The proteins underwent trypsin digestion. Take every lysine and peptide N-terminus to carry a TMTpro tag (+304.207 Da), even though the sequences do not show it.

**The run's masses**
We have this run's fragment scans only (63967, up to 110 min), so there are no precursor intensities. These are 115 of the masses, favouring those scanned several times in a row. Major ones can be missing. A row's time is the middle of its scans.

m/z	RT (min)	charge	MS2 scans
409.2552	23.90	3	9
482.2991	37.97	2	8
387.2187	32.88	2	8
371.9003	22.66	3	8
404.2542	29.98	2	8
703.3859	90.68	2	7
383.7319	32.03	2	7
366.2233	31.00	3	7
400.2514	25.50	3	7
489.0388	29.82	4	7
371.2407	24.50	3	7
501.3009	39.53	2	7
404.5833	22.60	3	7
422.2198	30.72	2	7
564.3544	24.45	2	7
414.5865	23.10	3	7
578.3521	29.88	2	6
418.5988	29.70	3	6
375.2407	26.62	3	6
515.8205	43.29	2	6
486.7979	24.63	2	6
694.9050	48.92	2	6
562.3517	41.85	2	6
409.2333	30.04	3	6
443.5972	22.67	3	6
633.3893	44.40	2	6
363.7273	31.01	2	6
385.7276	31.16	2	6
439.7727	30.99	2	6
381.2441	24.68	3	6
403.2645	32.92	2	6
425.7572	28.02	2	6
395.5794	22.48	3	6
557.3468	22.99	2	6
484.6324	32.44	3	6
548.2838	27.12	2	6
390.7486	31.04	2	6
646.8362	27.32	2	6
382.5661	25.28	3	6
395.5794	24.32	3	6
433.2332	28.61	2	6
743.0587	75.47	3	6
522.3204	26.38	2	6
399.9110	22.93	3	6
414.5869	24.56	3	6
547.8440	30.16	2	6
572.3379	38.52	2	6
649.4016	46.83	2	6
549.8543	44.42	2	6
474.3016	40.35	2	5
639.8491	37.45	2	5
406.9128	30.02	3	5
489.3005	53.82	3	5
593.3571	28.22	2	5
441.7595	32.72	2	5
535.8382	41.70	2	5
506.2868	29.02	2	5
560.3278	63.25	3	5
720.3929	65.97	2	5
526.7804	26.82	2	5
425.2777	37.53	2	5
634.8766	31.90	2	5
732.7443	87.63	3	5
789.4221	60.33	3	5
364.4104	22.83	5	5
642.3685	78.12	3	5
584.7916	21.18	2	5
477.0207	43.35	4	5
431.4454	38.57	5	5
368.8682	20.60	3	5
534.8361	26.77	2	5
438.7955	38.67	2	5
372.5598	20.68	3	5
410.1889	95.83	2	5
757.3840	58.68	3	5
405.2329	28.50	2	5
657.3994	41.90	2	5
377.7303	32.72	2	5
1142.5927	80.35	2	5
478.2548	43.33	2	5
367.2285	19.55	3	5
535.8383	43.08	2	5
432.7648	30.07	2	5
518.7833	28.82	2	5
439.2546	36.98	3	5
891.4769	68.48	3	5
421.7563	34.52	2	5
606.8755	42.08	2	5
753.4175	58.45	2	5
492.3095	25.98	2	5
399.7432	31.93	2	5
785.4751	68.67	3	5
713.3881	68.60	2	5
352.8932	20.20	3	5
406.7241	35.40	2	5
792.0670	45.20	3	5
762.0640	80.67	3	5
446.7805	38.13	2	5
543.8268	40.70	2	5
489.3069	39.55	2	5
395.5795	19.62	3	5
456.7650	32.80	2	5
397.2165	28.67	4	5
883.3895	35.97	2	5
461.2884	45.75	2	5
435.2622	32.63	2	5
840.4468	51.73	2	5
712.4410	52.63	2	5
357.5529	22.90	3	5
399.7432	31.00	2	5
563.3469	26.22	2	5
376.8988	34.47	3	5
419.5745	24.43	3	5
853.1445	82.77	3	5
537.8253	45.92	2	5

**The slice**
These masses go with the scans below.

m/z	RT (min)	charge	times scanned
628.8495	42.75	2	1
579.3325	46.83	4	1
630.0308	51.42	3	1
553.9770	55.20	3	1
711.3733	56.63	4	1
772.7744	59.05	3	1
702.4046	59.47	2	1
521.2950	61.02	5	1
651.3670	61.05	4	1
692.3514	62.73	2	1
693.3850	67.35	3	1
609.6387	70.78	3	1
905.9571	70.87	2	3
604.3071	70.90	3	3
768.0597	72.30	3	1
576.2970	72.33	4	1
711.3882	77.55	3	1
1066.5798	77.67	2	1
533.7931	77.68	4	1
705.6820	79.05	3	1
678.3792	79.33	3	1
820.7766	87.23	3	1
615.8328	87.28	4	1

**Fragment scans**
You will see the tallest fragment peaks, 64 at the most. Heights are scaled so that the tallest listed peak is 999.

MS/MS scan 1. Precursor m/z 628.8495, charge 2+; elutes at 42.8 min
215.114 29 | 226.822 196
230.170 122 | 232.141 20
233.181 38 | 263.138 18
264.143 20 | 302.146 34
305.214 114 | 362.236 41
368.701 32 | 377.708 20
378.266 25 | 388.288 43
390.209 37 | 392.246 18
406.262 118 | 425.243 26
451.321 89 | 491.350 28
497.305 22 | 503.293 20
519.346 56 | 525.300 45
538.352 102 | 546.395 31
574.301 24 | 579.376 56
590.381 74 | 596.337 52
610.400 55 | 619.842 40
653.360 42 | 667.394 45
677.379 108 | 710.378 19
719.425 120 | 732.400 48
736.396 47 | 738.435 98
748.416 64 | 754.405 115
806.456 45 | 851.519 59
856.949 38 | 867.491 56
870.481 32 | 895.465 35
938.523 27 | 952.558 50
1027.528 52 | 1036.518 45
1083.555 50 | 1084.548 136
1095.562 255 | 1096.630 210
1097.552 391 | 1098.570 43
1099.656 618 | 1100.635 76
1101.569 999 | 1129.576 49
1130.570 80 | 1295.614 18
Leading candidate: GYAGTLASGR, probability 90%
Identified fragments: y2 = 232.141; y4 = 390.209; y5 = 503.293; y8 = 732.400; y9 = 895.465; b1 = 362.236; b2 = 525.300; b3 = 596.337; b4 = 653.360; b5 = 754.405; b6 = 867.491; b7 = 938.523; y2-17 = 215.114; y3-17 = 302.146; b5-18 = 736.396; a2 = 497.305; precursor-18^2 = 619.842; cleaved tag = 305.214

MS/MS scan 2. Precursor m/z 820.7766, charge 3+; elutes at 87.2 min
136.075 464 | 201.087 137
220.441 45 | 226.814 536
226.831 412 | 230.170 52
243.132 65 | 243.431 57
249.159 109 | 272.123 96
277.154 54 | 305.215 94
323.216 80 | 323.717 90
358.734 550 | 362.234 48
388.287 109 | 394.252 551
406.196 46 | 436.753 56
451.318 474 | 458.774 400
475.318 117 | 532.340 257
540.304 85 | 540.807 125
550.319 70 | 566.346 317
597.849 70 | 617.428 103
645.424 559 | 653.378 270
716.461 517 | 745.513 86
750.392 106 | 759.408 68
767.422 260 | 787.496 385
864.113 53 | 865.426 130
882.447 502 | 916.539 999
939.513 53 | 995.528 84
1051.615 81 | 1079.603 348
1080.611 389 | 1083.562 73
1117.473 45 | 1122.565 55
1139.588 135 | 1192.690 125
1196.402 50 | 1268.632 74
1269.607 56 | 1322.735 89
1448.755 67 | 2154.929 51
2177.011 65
Leading candidate: GLGIAAEYIEGSLDNSDK, probability 99%
Identified fragments: y1 = 451.318; y2 = 566.346; y3 = 653.378; y4 = 767.422; y5 = 882.447; y6 = 995.528; y8 = 1139.588; y9 = 1268.632; b1 = 362.234; b2 = 475.318; b3 = 532.340; b4 = 645.424; b5 = 716.461; b6 = 787.496; b7 = 916.539; b8 = 1079.603; b9 = 1192.690; y4-17 = 750.392; y5-17 = 865.426; y8-17 = 1122.565; a4 = 617.428; a8 = 1051.615; internal AE = 201.087; internal IE = 243.132; internal YI-28 = 249.159; internal AAE = 272.123; internal YI = 277.154; internal EYI = 406.196; Y immonium = 136.075; cleaved tag = 305.215; b8 iso1 = 1080.611

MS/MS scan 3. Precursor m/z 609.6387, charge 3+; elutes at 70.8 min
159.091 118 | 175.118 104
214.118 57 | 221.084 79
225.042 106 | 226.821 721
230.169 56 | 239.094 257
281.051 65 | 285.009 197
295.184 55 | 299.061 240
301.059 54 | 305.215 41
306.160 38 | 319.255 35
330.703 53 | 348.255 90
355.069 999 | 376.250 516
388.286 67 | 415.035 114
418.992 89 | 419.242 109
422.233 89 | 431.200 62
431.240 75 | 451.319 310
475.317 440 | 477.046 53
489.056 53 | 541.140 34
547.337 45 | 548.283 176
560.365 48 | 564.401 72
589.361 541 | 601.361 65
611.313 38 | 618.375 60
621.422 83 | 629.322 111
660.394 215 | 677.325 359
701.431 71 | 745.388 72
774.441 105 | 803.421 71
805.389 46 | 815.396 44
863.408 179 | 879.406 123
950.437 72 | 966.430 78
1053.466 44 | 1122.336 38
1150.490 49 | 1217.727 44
Leading candidate: AVNANSSW[+15.9949]EEIMR, probability 99%
Identified fragments: y1 = 175.118; y2 = 306.160; y3 = 419.242; y4 = 548.283; y5 = 677.325; y6 = 879.406; y7 = 966.430; y8 = 1053.466; b1 = 376.250; b2 = 475.317; b3 = 589.361; b4 = 660.394; b5 = 774.441; y6-18^2 = 431.200; y9-17 = 1150.490; a1 = 348.255; W immonium = 159.091; cleaved tag = 305.215

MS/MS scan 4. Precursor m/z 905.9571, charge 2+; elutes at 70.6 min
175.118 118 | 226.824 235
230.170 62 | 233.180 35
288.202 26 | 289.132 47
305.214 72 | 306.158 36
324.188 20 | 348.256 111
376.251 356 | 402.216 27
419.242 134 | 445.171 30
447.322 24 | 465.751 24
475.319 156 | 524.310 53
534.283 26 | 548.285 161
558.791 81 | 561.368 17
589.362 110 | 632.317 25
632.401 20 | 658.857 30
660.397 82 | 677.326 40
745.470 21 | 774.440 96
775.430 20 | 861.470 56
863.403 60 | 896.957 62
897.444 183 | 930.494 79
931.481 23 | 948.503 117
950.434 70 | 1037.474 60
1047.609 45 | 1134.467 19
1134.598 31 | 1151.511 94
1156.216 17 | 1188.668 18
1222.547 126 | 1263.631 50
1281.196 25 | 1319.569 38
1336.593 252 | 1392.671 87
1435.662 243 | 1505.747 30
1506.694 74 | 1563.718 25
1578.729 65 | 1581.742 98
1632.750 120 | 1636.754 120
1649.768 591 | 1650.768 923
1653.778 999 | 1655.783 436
Compared with scan 3, this peptide measures about 15.99 Da lighter. Recurring here: scan 3's b3, b4, b5, y1, y2, y3, y4 and y5. Moved by the same mass: that scan's y6 to 863.403, y7 to 950.434, y8 to 1037.474.
Leading candidate: AVNANSSWEEIMR, probability 99%
Identified fragments: y1 = 175.118; y2 = 306.158; y3 = 419.242; y4 = 548.285; y5 = 677.326; y6 = 863.403; y7 = 950.434; y8 = 1037.474; y9 = 1151.511; y10 = 1222.547; y11 = 1336.593; y12 = 1435.662; b1 = 376.251; b2 = 475.319; b3 = 589.362; b4 = 660.397; b5 = 774.440; b6 = 861.470; b7 = 948.503; b9 = 1263.631; b10 = 1392.671; b11 = 1505.747; y2-17 = 289.132; y3-17 = 402.216; y11-17 = 1319.569; b7-18 = 930.494; b7-17 = 931.481; a1 = 348.256; a2 = 447.322; a3 = 561.368; a4 = 632.401; precursor-18^2 = 896.957; precursor-17^2 = 897.444; internal WEE = 445.171; cleaved tag = 305.214

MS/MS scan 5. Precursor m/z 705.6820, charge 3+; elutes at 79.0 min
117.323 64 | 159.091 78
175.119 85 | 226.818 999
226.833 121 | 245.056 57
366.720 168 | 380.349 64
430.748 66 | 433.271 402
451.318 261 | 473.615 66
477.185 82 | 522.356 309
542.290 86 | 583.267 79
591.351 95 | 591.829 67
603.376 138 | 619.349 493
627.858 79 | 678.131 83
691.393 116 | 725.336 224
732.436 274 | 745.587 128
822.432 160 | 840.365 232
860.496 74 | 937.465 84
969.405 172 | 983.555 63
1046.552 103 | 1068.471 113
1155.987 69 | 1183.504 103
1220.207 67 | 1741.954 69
Leading candidate: QWLQADVEDAAMNYR as its M+1 isotope, probability 99%
Identified fragments: y1 = 175.119; y4 = 583.267; y6 = 725.336; y7 = 840.365; y8 = 969.405; y9 = 1068.471; y10 = 1183.504; b1 = 433.271; b2 = 619.349; b3 = 732.436; b4 = 860.496; b6 = 1046.552; a2 = 591.351; W immonium = 159.091

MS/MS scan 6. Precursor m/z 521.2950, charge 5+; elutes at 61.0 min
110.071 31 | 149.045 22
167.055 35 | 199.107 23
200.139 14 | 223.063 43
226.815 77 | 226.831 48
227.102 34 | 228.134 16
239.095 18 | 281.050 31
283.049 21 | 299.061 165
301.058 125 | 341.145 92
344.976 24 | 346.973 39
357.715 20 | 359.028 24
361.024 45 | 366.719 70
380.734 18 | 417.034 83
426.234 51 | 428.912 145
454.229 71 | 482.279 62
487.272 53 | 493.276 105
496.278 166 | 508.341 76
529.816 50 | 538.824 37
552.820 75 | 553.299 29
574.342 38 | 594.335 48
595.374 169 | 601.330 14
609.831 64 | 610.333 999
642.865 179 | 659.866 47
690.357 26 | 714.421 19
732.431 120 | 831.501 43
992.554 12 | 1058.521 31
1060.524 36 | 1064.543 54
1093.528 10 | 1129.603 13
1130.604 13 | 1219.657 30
Leading candidate: RGIEGSSLDVPENIVHSGK, probability 99%
Identified fragments: y2 = 508.341; y3 = 595.374; y4 = 732.431; y4^2 = 366.719; y5 = 831.501; y7^2 = 529.816; y8^2 = 594.335; y9^2 = 642.865; y9^3 = 428.912; b4^2 = 380.734; b7^2 = 496.278; b8^2 = 552.820; b9 = 1219.657; b9^2 = 610.333; b10^2 = 659.866; y4-18 = 714.421; y4-18^2 = 357.715; b7-18^2 = 487.272; b9-18^2 = 601.330; internal PE-28 = 199.107; internal NI-28 = 200.139; internal PE = 227.102; internal NI = 228.134; internal PEN = 341.145; internal PENI = 454.229; internal PENIV = 553.299; internal PENIVH = 690.357; H immonium = 110.071

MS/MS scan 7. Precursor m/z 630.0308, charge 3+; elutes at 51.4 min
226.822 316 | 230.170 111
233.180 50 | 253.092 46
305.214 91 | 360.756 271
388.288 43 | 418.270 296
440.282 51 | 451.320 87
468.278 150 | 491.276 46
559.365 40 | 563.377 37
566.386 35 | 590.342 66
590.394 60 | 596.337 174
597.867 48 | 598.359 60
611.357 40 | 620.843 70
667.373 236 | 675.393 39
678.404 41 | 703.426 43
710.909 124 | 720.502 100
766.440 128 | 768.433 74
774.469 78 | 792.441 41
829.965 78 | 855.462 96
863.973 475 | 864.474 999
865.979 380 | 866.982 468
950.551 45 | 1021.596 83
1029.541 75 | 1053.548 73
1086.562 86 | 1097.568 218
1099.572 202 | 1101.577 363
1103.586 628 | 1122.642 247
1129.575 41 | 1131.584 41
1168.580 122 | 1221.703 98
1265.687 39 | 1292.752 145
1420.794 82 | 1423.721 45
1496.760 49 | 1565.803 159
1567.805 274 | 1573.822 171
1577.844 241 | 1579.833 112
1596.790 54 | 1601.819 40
Leading candidate: YQAVTADDIKR, probability 99%
Identified fragments: y3 = 720.502; y3^2 = 360.756; y4^2 = 418.270; y5 = 950.551; y6 = 1021.596; y7 = 1122.642; y8 = 1221.703; y8^2 = 611.357; y9 = 1292.752; y10 = 1420.794; y10^2 = 710.909; b1 = 468.278; b2 = 596.337; b3 = 667.373; b4 = 766.440; b7 = 1053.548; b8 = 1168.580; y2-17 = 590.394; a1 = 440.282; cleaved tag = 305.214

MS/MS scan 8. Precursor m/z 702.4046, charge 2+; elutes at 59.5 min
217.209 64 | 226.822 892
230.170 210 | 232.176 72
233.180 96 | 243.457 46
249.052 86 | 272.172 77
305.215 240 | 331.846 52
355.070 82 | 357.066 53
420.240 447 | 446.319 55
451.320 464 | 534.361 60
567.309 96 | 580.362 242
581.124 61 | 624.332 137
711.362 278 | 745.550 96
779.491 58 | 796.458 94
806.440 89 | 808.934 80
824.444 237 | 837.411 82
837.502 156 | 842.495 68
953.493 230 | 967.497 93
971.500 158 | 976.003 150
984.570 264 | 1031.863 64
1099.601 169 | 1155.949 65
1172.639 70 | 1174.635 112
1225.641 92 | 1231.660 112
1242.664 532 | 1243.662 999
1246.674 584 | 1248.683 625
Leading candidate: DFGSIEK, probability 99%
Identified fragments: y1 = 451.320; y2 = 580.362; y5 = 837.502; y6 = 984.570; b1 = 420.240; b2 = 567.309; b3 = 624.332; b4 = 711.362; b5 = 824.444; b6 = 953.493; b5-18 = 806.440; cleaved tag = 305.215

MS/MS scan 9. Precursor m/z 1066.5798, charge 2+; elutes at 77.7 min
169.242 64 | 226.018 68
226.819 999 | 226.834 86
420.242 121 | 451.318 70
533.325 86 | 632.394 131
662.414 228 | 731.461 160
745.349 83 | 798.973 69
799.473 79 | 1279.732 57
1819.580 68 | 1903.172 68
Leading candidate: DIVVFYAEGGDPNK, probability 90%
Identified fragments: y1 = 451.318; y3 = 662.414; b1 = 420.242; b2 = 533.325; b3 = 632.394; b4 = 731.461

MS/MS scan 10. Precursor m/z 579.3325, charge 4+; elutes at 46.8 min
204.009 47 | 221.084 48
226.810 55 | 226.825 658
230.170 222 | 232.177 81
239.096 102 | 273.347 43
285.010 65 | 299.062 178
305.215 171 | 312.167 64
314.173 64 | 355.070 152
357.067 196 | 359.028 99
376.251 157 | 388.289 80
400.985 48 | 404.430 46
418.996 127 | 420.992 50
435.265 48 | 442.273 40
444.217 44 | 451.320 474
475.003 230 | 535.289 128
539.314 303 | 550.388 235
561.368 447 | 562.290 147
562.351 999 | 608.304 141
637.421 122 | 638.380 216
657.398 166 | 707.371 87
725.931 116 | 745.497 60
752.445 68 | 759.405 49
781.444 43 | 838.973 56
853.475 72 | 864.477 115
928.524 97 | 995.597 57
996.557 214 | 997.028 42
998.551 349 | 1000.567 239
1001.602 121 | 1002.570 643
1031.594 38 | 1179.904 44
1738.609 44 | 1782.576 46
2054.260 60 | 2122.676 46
Leading candidate: AYVPEHEKDSVK, probability 90%
Identified fragments: y1 = 451.320; y2 = 550.388; y3 = 637.421; y4 = 752.445; y6^2 = 657.398; y7^2 = 725.931; y9^2 = 838.973; b1 = 376.251; b2 = 539.314; b3 = 638.380; b5 = 864.477; y8-18^2 = 781.444; cleaved tag = 305.215

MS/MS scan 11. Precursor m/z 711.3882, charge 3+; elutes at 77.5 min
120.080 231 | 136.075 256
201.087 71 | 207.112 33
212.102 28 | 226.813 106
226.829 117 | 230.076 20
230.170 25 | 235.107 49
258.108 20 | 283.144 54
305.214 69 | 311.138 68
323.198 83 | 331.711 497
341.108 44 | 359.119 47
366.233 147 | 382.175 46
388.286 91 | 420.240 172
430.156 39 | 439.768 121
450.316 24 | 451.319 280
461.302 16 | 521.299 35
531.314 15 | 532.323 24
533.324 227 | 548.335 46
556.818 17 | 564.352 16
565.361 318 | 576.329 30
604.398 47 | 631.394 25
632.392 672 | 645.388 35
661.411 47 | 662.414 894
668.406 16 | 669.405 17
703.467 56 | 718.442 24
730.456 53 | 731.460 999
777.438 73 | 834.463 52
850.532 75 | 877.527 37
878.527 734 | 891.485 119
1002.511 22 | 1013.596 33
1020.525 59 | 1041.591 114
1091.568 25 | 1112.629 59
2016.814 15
Same neutral mass as scan 9, in a different charge state and at about the same time. Recurring here: that scan's b1, b2, b3, b4, y1 and y3.
Leading candidate: DIVVFYAEGGDPNK, probability 99%
Identified fragments: y1 = 451.319; y2 = 565.361; y3 = 662.414; y3^2 = 331.711; y4 = 777.438; y5 = 834.463; y6 = 891.485; y7 = 1020.525; y8 = 1091.568; b1 = 420.240; b2 = 533.324; b3 = 632.392; b4 = 731.460; b5 = 878.527; b6 = 1041.591; b7 = 1112.629; y2-17 = 548.335; y3-17 = 645.388; y3-17^2 = 323.198; y7-18 = 1002.511; a3 = 604.398; a4 = 703.467; a5 = 850.532; a6 = 1013.596; internal AE = 201.087; internal YA-28 = 207.112; internal PN = 212.102; internal GGD = 230.076; internal YA = 235.107; internal AEG = 258.108; internal FY-28 = 283.144; internal FY = 311.138; internal EGGD = 359.119; internal FYA = 382.175; F immonium = 120.080; Y immonium = 136.075; cleaved tag = 305.214

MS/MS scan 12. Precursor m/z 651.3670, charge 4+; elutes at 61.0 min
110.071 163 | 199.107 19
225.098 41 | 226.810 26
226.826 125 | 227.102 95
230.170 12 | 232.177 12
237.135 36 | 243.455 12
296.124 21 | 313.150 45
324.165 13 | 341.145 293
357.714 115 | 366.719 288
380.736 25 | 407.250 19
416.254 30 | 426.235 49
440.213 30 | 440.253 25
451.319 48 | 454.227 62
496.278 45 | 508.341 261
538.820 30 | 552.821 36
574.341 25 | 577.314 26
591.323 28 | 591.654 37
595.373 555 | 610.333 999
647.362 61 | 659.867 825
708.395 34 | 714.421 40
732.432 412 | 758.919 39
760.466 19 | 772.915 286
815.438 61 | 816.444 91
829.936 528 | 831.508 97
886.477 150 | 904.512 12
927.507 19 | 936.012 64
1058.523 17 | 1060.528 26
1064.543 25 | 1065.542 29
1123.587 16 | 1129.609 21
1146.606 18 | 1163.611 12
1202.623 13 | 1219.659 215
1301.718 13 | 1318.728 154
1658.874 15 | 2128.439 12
Same neutral mass as scan 6, in a different charge state and at about the same time. The peaks in common include scan 6's b9, b9^2, b10^2, y2, y3, y4, y4^2 and y5.
Leading candidate: RGIEGSSLDVPENIVHSGK, probability 99%
Identified fragments: y1 = 451.319; y2 = 508.341; y3 = 595.373; y4 = 732.432; y4^2 = 366.719; y5 = 831.508; y5^2 = 416.254; b4 = 760.466; b4^2 = 380.736; b6 = 904.512; b7^2 = 496.278; b8^2 = 552.821; b9 = 1219.659; b9^2 = 610.333; b10 = 1318.728; b10^2 = 659.867; b11^2 = 708.395; b12^2 = 772.915; b13 = 1658.874; b13^2 = 829.936; b14^2 = 886.477; b15^2 = 936.012; y4-18 = 714.421; y4-18^2 = 357.714; y5-18^2 = 407.250; b9-17 = 1202.623; b15-17^2 = 927.507; precursor^2 = 1301.718; internal PE-28 = 199.107; internal HS = 225.098; internal PE = 227.102; internal VH = 237.135; internal VHS = 324.165; internal PEN = 341.145; internal VPEN = 440.213; internal PENI = 454.227; H immonium = 110.071

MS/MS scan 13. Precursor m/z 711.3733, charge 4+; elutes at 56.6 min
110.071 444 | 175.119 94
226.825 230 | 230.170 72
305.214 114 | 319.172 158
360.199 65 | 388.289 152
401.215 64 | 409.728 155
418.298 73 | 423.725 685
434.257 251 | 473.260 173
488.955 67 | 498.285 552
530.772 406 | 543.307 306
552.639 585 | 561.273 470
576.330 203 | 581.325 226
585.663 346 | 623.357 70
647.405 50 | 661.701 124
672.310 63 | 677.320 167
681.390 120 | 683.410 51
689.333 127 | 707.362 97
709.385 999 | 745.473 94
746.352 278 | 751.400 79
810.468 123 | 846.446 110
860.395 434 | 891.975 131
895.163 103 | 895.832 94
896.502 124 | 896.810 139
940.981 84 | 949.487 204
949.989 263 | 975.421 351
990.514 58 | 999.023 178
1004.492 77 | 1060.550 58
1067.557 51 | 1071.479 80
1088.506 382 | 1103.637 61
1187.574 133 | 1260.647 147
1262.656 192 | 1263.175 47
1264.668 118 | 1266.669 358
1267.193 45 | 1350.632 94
Leading candidate: EFQHVDKYVLDNGQGGSGQR, probability 99%
Identified fragments: y1 = 175.119; y3 = 360.199; y6 = 561.273; y7 = 689.333; y8 = 746.352; y9 = 860.395; y10 = 975.421; y11 = 1088.506; y12 = 1187.574; y13 = 1350.632; y14^2 = 891.975; y15^2 = 949.487; y16^2 = 999.023; y17^2 = 1067.557; b1 = 434.257; b2 = 581.325; b3 = 709.385; b4 = 846.446; b4^2 = 423.725; b5^2 = 473.260; b6^2 = 530.772; b7^3 = 498.285; b8^3 = 552.639; b9^3 = 585.663; b10^3 = 623.357; b11^3 = 661.701; y7-17 = 672.310; y11-17 = 1071.479; y15-17^2 = 940.981; y16-17^2 = 990.514; a3 = 681.390; internal VDK = 647.405; internal VDKY = 810.468; H immonium = 110.071; cleaved tag = 305.214; y15^2 iso1 = 949.989

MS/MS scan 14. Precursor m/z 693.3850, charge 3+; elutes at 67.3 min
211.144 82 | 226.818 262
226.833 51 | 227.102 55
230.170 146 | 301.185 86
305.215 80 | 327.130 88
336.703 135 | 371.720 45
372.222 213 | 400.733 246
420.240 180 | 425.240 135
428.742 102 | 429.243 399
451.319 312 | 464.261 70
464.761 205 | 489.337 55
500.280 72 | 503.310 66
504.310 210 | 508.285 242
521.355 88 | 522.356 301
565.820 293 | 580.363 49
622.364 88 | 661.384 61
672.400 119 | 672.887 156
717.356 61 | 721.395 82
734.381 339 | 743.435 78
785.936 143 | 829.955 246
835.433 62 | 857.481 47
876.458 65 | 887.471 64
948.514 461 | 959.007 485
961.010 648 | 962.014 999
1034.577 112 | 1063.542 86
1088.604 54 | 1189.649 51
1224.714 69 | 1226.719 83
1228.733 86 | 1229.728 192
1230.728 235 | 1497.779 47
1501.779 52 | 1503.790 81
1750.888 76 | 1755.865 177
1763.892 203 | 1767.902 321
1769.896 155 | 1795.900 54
Leading candidate: DYKDLTPEVSFR, probability 99%
Identified fragments: y4 = 508.285; y6 = 734.381; y7 = 835.433; y8 = 948.514; y9 = 1063.542; y11^2 = 829.955; b1 = 420.240; b4^2 = 565.820; b5^2 = 622.364; b6^2 = 672.887; b8^2 = 785.936; y6-17 = 717.356; cleaved tag = 305.215
Another precursor seems to contribute: GAAPAAGGAAAGGMPLVDPNDSVAK [z=4] - y1 = 451.319; b3 = 504.310; y2 = 522.356; b5 = 672.400; b6 = 743.435; b8 = 857.481; y7 = 1034.577

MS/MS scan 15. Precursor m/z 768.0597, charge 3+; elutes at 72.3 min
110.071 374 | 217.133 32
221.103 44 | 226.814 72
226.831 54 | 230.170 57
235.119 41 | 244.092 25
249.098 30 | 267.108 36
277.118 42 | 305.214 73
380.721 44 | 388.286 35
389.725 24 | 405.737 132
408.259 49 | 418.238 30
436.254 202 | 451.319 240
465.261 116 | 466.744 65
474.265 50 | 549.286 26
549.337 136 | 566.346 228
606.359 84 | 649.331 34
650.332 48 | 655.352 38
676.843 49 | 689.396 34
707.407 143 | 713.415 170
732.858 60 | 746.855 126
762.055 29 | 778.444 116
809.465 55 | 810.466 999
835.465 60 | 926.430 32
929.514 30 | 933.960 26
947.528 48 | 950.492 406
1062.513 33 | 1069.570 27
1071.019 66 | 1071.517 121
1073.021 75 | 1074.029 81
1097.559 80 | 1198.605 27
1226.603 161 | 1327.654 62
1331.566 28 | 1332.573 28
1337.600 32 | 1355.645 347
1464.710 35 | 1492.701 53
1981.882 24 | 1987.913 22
Leading candidate: MLGTAGDFEEHPFDK, probability 99%
Identified fragments: y1 = 451.319; y2 = 566.346; y3 = 713.415; y4 = 810.466; y4^2 = 405.737; y5 = 947.528; y5^2 = 474.265; y8^2 = 676.843; y14^2 = 933.960; b1 = 436.254; b2 = 549.337; b3 = 606.359; b4 = 707.407; b5 = 778.444; b6 = 835.465; b7 = 950.492; b8 = 1097.559; b9 = 1226.603; b10 = 1355.645; b11 = 1492.701; b11^2 = 746.855; b14^2 = 926.430; y5-18 = 929.514; y5-18^2 = 465.261; b4-18 = 689.396; a1 = 408.259; a8 = 1069.570; a9 = 1198.605; a10 = 1327.654; a11 = 1464.710; precursor-18^3 = 762.055; internal HP = 235.119; internal AGD = 244.092; internal EH-18 = 249.098; internal EH = 267.108; internal FE = 277.118; H immonium = 110.071; cleaved tag = 305.214

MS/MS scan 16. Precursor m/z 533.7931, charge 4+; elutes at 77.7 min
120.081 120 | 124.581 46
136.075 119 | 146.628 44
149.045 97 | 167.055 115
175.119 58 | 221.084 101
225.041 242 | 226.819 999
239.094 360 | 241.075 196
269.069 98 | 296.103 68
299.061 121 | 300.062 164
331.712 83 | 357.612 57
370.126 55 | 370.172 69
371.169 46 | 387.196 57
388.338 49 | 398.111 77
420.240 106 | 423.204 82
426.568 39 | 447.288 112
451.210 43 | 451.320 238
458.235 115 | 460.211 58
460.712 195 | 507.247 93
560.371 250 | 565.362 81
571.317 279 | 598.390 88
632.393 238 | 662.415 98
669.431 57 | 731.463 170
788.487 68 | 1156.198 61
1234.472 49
The same neutral mass as scan 11, at another charge and at about the same time. Shared peaks include scan 11's b1, b3, b4, y1, y2, y3 and y3^2.
Leading candidate: DIVVFYAEGGDPNK, probability 90%
Identified fragments: y1 = 451.320; y2 = 565.362; y3 = 662.415; y3^2 = 331.712; b1 = 420.240; b3 = 632.393; b4 = 731.463; F immonium = 120.081; Y immonium = 136.075

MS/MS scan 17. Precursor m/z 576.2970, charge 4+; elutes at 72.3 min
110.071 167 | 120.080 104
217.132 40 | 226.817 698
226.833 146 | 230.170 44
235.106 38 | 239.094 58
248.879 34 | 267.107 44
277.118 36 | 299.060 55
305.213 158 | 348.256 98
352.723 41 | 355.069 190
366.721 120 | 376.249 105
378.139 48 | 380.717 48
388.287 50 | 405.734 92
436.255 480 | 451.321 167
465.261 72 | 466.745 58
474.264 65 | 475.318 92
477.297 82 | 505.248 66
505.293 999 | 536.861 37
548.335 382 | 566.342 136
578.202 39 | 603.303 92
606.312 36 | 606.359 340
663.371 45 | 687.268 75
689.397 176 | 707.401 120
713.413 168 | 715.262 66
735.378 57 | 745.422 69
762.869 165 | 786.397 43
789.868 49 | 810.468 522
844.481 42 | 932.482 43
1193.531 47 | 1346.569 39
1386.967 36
The same neutral mass as scan 15, at another charge and at about the same time. The peaks in common include that scan's b3, b4, y1, y2, y3, y4, y4^2 and y5^2.
Leading candidate: MLGTAGDFEEHPFDK, probability 99%
Identified fragments: y1 = 451.321; y2 = 566.342; y3 = 713.413; y4 = 810.468; y4^2 = 405.734; y5^2 = 474.264; y7^2 = 603.303; y10^2 = 762.869; b1 = 436.255; b3 = 606.359; b4 = 707.401; y2-18 = 548.335; y5-18^2 = 465.261; y11-17^2 = 789.868; b4-18 = 689.397; b7-18 = 932.482; internal EH = 267.107; internal FE = 277.118; H immonium = 110.071; F immonium = 120.080; cleaved tag = 305.213

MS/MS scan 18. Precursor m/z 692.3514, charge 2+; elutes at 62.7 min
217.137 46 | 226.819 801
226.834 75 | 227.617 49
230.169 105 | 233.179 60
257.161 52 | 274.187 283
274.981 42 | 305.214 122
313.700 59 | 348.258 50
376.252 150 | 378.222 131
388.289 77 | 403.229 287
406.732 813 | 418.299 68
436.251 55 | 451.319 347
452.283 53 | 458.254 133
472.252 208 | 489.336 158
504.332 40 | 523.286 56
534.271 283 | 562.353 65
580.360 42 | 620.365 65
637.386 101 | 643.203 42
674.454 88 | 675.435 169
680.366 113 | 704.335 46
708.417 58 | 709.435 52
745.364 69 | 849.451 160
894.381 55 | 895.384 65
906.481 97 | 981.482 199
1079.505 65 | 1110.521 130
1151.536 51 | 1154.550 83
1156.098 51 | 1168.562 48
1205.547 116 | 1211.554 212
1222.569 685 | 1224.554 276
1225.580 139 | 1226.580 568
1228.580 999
Leading candidate: FNNWDEVR, probability 90%
Identified fragments: y2 = 274.187; y3 = 403.229; y5 = 704.335; b1 = 452.283; b3 = 680.366; b5 = 981.482; b6 = 1110.521; y2-17 = 257.161; cleaved tag = 305.214

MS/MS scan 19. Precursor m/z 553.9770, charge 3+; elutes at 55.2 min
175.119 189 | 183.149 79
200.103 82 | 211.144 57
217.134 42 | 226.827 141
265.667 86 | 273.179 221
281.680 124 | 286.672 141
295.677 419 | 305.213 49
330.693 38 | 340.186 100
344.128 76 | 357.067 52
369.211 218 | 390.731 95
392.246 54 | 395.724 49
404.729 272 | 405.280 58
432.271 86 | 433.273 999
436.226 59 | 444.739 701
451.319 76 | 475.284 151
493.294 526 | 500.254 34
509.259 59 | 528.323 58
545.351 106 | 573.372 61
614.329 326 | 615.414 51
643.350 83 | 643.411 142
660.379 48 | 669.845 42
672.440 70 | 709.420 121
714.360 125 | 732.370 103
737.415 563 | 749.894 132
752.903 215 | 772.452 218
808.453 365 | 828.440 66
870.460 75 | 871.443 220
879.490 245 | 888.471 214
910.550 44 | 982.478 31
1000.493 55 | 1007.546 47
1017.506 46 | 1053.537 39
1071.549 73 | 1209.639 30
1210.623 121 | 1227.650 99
Leading candidate: QPLEPMDITRR, probability 99%
Identified fragments: y1 = 175.119; y3 = 432.271; y4 = 545.351; y4^2 = 273.179; y5 = 660.379; y5^2 = 330.693; y7 = 888.471; y7^2 = 444.739; y8 = 1017.506; y8^2 = 509.259; y10 = 1227.650; y10^2 = 614.329; b1 = 433.273; b3 = 643.411; b4 = 772.452; y4-17 = 528.323; y5-17 = 643.350; y7-18 = 870.460; y7-17 = 871.443; y7-17^2 = 436.226; y8-17 = 1000.493; y8-18^2 = 500.254; y10-18 = 1209.639; a1 = 405.280; a3 = 615.414; internal PL-28 = 183.149; internal PL = 211.144; internal PLE = 340.186; internal PMD = 344.128; internal PMDITR = 714.360; cleaved tag = 305.213

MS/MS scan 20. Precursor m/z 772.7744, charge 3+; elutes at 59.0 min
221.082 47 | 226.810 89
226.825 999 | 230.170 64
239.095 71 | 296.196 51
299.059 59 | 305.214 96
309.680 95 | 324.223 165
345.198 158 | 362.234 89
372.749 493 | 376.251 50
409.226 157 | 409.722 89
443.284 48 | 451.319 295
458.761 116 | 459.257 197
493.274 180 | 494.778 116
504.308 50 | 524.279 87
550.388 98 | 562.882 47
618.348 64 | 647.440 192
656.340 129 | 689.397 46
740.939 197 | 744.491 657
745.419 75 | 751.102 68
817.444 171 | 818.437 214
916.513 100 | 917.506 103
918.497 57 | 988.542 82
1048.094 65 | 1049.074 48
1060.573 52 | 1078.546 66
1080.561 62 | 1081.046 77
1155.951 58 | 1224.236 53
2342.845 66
Leading candidate: AQNAQ[+0.9840]VAAGQLGGTPPVK, probability 50% / AQNAQVAAGQ[+0.9840]LGGTPPVK, probability 20%
Too few site-determining ions to place the modification firmly.
Identified fragments for the leading candidate: y1 = 451.319; y2 = 550.388; y3 = 647.440; y3^2 = 324.223; y4 = 744.491; y4^2 = 372.749; b1 = 376.251; b2 = 504.308; b3 = 618.348; b4 = 689.397; b5 = 818.437; b6 = 917.506; b7 = 988.542; y13-18^2 = 740.939; cleaved tag = 305.214

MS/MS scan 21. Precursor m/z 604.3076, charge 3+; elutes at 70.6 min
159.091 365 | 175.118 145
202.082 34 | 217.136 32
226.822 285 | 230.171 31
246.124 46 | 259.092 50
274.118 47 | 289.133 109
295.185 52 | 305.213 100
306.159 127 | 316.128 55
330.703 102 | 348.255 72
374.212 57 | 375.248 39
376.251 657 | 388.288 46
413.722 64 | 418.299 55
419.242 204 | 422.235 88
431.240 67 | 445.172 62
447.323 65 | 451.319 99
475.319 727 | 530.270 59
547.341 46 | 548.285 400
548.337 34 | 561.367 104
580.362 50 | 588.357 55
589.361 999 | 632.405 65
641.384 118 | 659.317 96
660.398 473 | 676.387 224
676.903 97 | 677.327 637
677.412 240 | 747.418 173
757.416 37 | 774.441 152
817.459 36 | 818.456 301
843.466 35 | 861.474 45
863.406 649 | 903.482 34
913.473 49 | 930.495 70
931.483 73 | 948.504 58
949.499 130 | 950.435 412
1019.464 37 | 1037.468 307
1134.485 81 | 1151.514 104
Same neutral mass as scan 4, in a different charge state and at about the same time. Recurring here: scan 4's y2, y3, y4, y5, y6, y7, y8 and y9.
Leading candidate: AVNANSSWEEIMR, probability 99%
Identified fragments: y1 = 175.118; y2 = 306.159; y3 = 419.242; y4 = 548.285; y5 = 677.327; y6 = 863.406; y7 = 950.435; y8 = 1037.468; y9 = 1151.514; b1 = 376.251; b2 = 475.319; b3 = 589.361; b4 = 660.398; b5 = 774.441; b6 = 861.474; b7 = 948.504; y2-17 = 289.133; y4-18 = 530.270; y5-18 = 659.317; y8-18 = 1019.464; y9-17 = 1134.485; b5-17 = 757.416; b6-18 = 843.466; b7-18 = 930.495; b7-17 = 931.483; a1 = 348.255; a2 = 447.323; a3 = 561.367; a4 = 632.405; internal NS = 202.082; internal SW-28 = 246.124; internal EE = 259.092; internal SW = 274.118; internal WE = 316.128; internal WEE = 445.172; W immonium = 159.091; cleaved tag = 305.213

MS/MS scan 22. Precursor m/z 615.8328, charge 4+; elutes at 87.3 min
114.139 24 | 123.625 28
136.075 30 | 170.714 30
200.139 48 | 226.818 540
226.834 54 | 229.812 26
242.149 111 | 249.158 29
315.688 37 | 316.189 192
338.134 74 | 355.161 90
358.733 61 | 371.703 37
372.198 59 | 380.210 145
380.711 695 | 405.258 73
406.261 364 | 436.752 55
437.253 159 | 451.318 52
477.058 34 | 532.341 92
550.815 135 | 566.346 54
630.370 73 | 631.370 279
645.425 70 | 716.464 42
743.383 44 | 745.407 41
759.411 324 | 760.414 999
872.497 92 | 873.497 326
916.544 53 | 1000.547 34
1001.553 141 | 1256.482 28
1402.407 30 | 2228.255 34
The same neutral mass as scan 2, at another charge and at about the same time. Shared peaks include that scan's b3, b4, b5, b7, y1 and y2.
Leading candidate: GLGIAAEYIEGSLDNSDK, probability 90%
Identified fragments: y1 = 451.318; y2 = 566.346; b3 = 532.341; b4 = 645.425; b5 = 716.464; b7 = 916.544; Y immonium = 136.075

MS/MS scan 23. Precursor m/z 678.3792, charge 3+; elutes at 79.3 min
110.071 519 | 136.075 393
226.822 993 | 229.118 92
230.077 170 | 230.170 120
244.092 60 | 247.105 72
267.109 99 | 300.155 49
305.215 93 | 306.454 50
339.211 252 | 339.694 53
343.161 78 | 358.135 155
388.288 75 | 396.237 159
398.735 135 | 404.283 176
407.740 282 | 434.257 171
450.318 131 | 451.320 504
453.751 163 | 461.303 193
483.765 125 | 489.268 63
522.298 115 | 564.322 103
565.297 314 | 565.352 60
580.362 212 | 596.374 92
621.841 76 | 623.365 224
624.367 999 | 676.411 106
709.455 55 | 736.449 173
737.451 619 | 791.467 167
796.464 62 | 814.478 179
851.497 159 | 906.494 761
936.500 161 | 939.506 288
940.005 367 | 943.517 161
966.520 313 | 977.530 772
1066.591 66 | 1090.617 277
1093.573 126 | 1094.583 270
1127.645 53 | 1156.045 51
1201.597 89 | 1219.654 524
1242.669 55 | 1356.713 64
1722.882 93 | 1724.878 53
Leading candidate: EMLLDAIEHPEK, probability 99%
Identified fragments: y1 = 451.320; y2 = 580.362; y3^2 = 339.211; y4 = 814.478; y4^2 = 407.740; y5 = 943.517; y7 = 1127.645; y7^2 = 564.322; y8 = 1242.669; y8^2 = 621.841; b1 = 434.257; b2 = 565.297; b4 = 791.467; b5 = 906.494; b6 = 977.530; b7 = 1090.617; b8 = 1219.654; b9 = 1356.713; y4-18 = 796.464; y4-18^2 = 398.735; internal LD = 229.118; internal EH = 267.109; internal LDA = 300.155; H immonium = 110.071; cleaved tag = 305.215

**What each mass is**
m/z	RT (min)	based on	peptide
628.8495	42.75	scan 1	GYAGTLASGR
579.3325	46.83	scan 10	AYVPEHEKDSVK
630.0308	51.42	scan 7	YQAVTADDIKR
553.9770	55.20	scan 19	QPLEPMDITRR
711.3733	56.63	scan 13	EFQHVDKYVLDNGQGGSGQR
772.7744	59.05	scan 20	AQNAQ[+0.9840]VAAGQLGGTPPVK (only a guess)
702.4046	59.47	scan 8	DFGSIEK
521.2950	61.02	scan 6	RGIEGSSLDVPENIVHSGK
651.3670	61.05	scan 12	RGIEGSSLDVPENIVHSGK
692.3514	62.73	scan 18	FNNWDEVR
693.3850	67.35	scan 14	DYKDLTPEVSFR
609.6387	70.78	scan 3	AVNANSSW[+15.9949]EEIMR
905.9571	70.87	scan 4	AVNANSSWEEIMR
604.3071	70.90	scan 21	AVNANSSWEEIMR
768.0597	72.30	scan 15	MLGTAGDFEEHPFDK
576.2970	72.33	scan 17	MLGTAGDFEEHPFDK
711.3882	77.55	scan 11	DIVVFYAEGGDPNK
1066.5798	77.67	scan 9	DIVVFYAEGGDPNK
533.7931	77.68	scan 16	DIVVFYAEGGDPNK
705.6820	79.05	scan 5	QWLQADVEDAAMNYR as its M+1 isotope
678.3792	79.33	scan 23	EMLLDAIEHPEK
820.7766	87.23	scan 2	GLGIAAEYIEGSLDNSDK
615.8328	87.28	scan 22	GLGIAAEYIEGSLDNSDK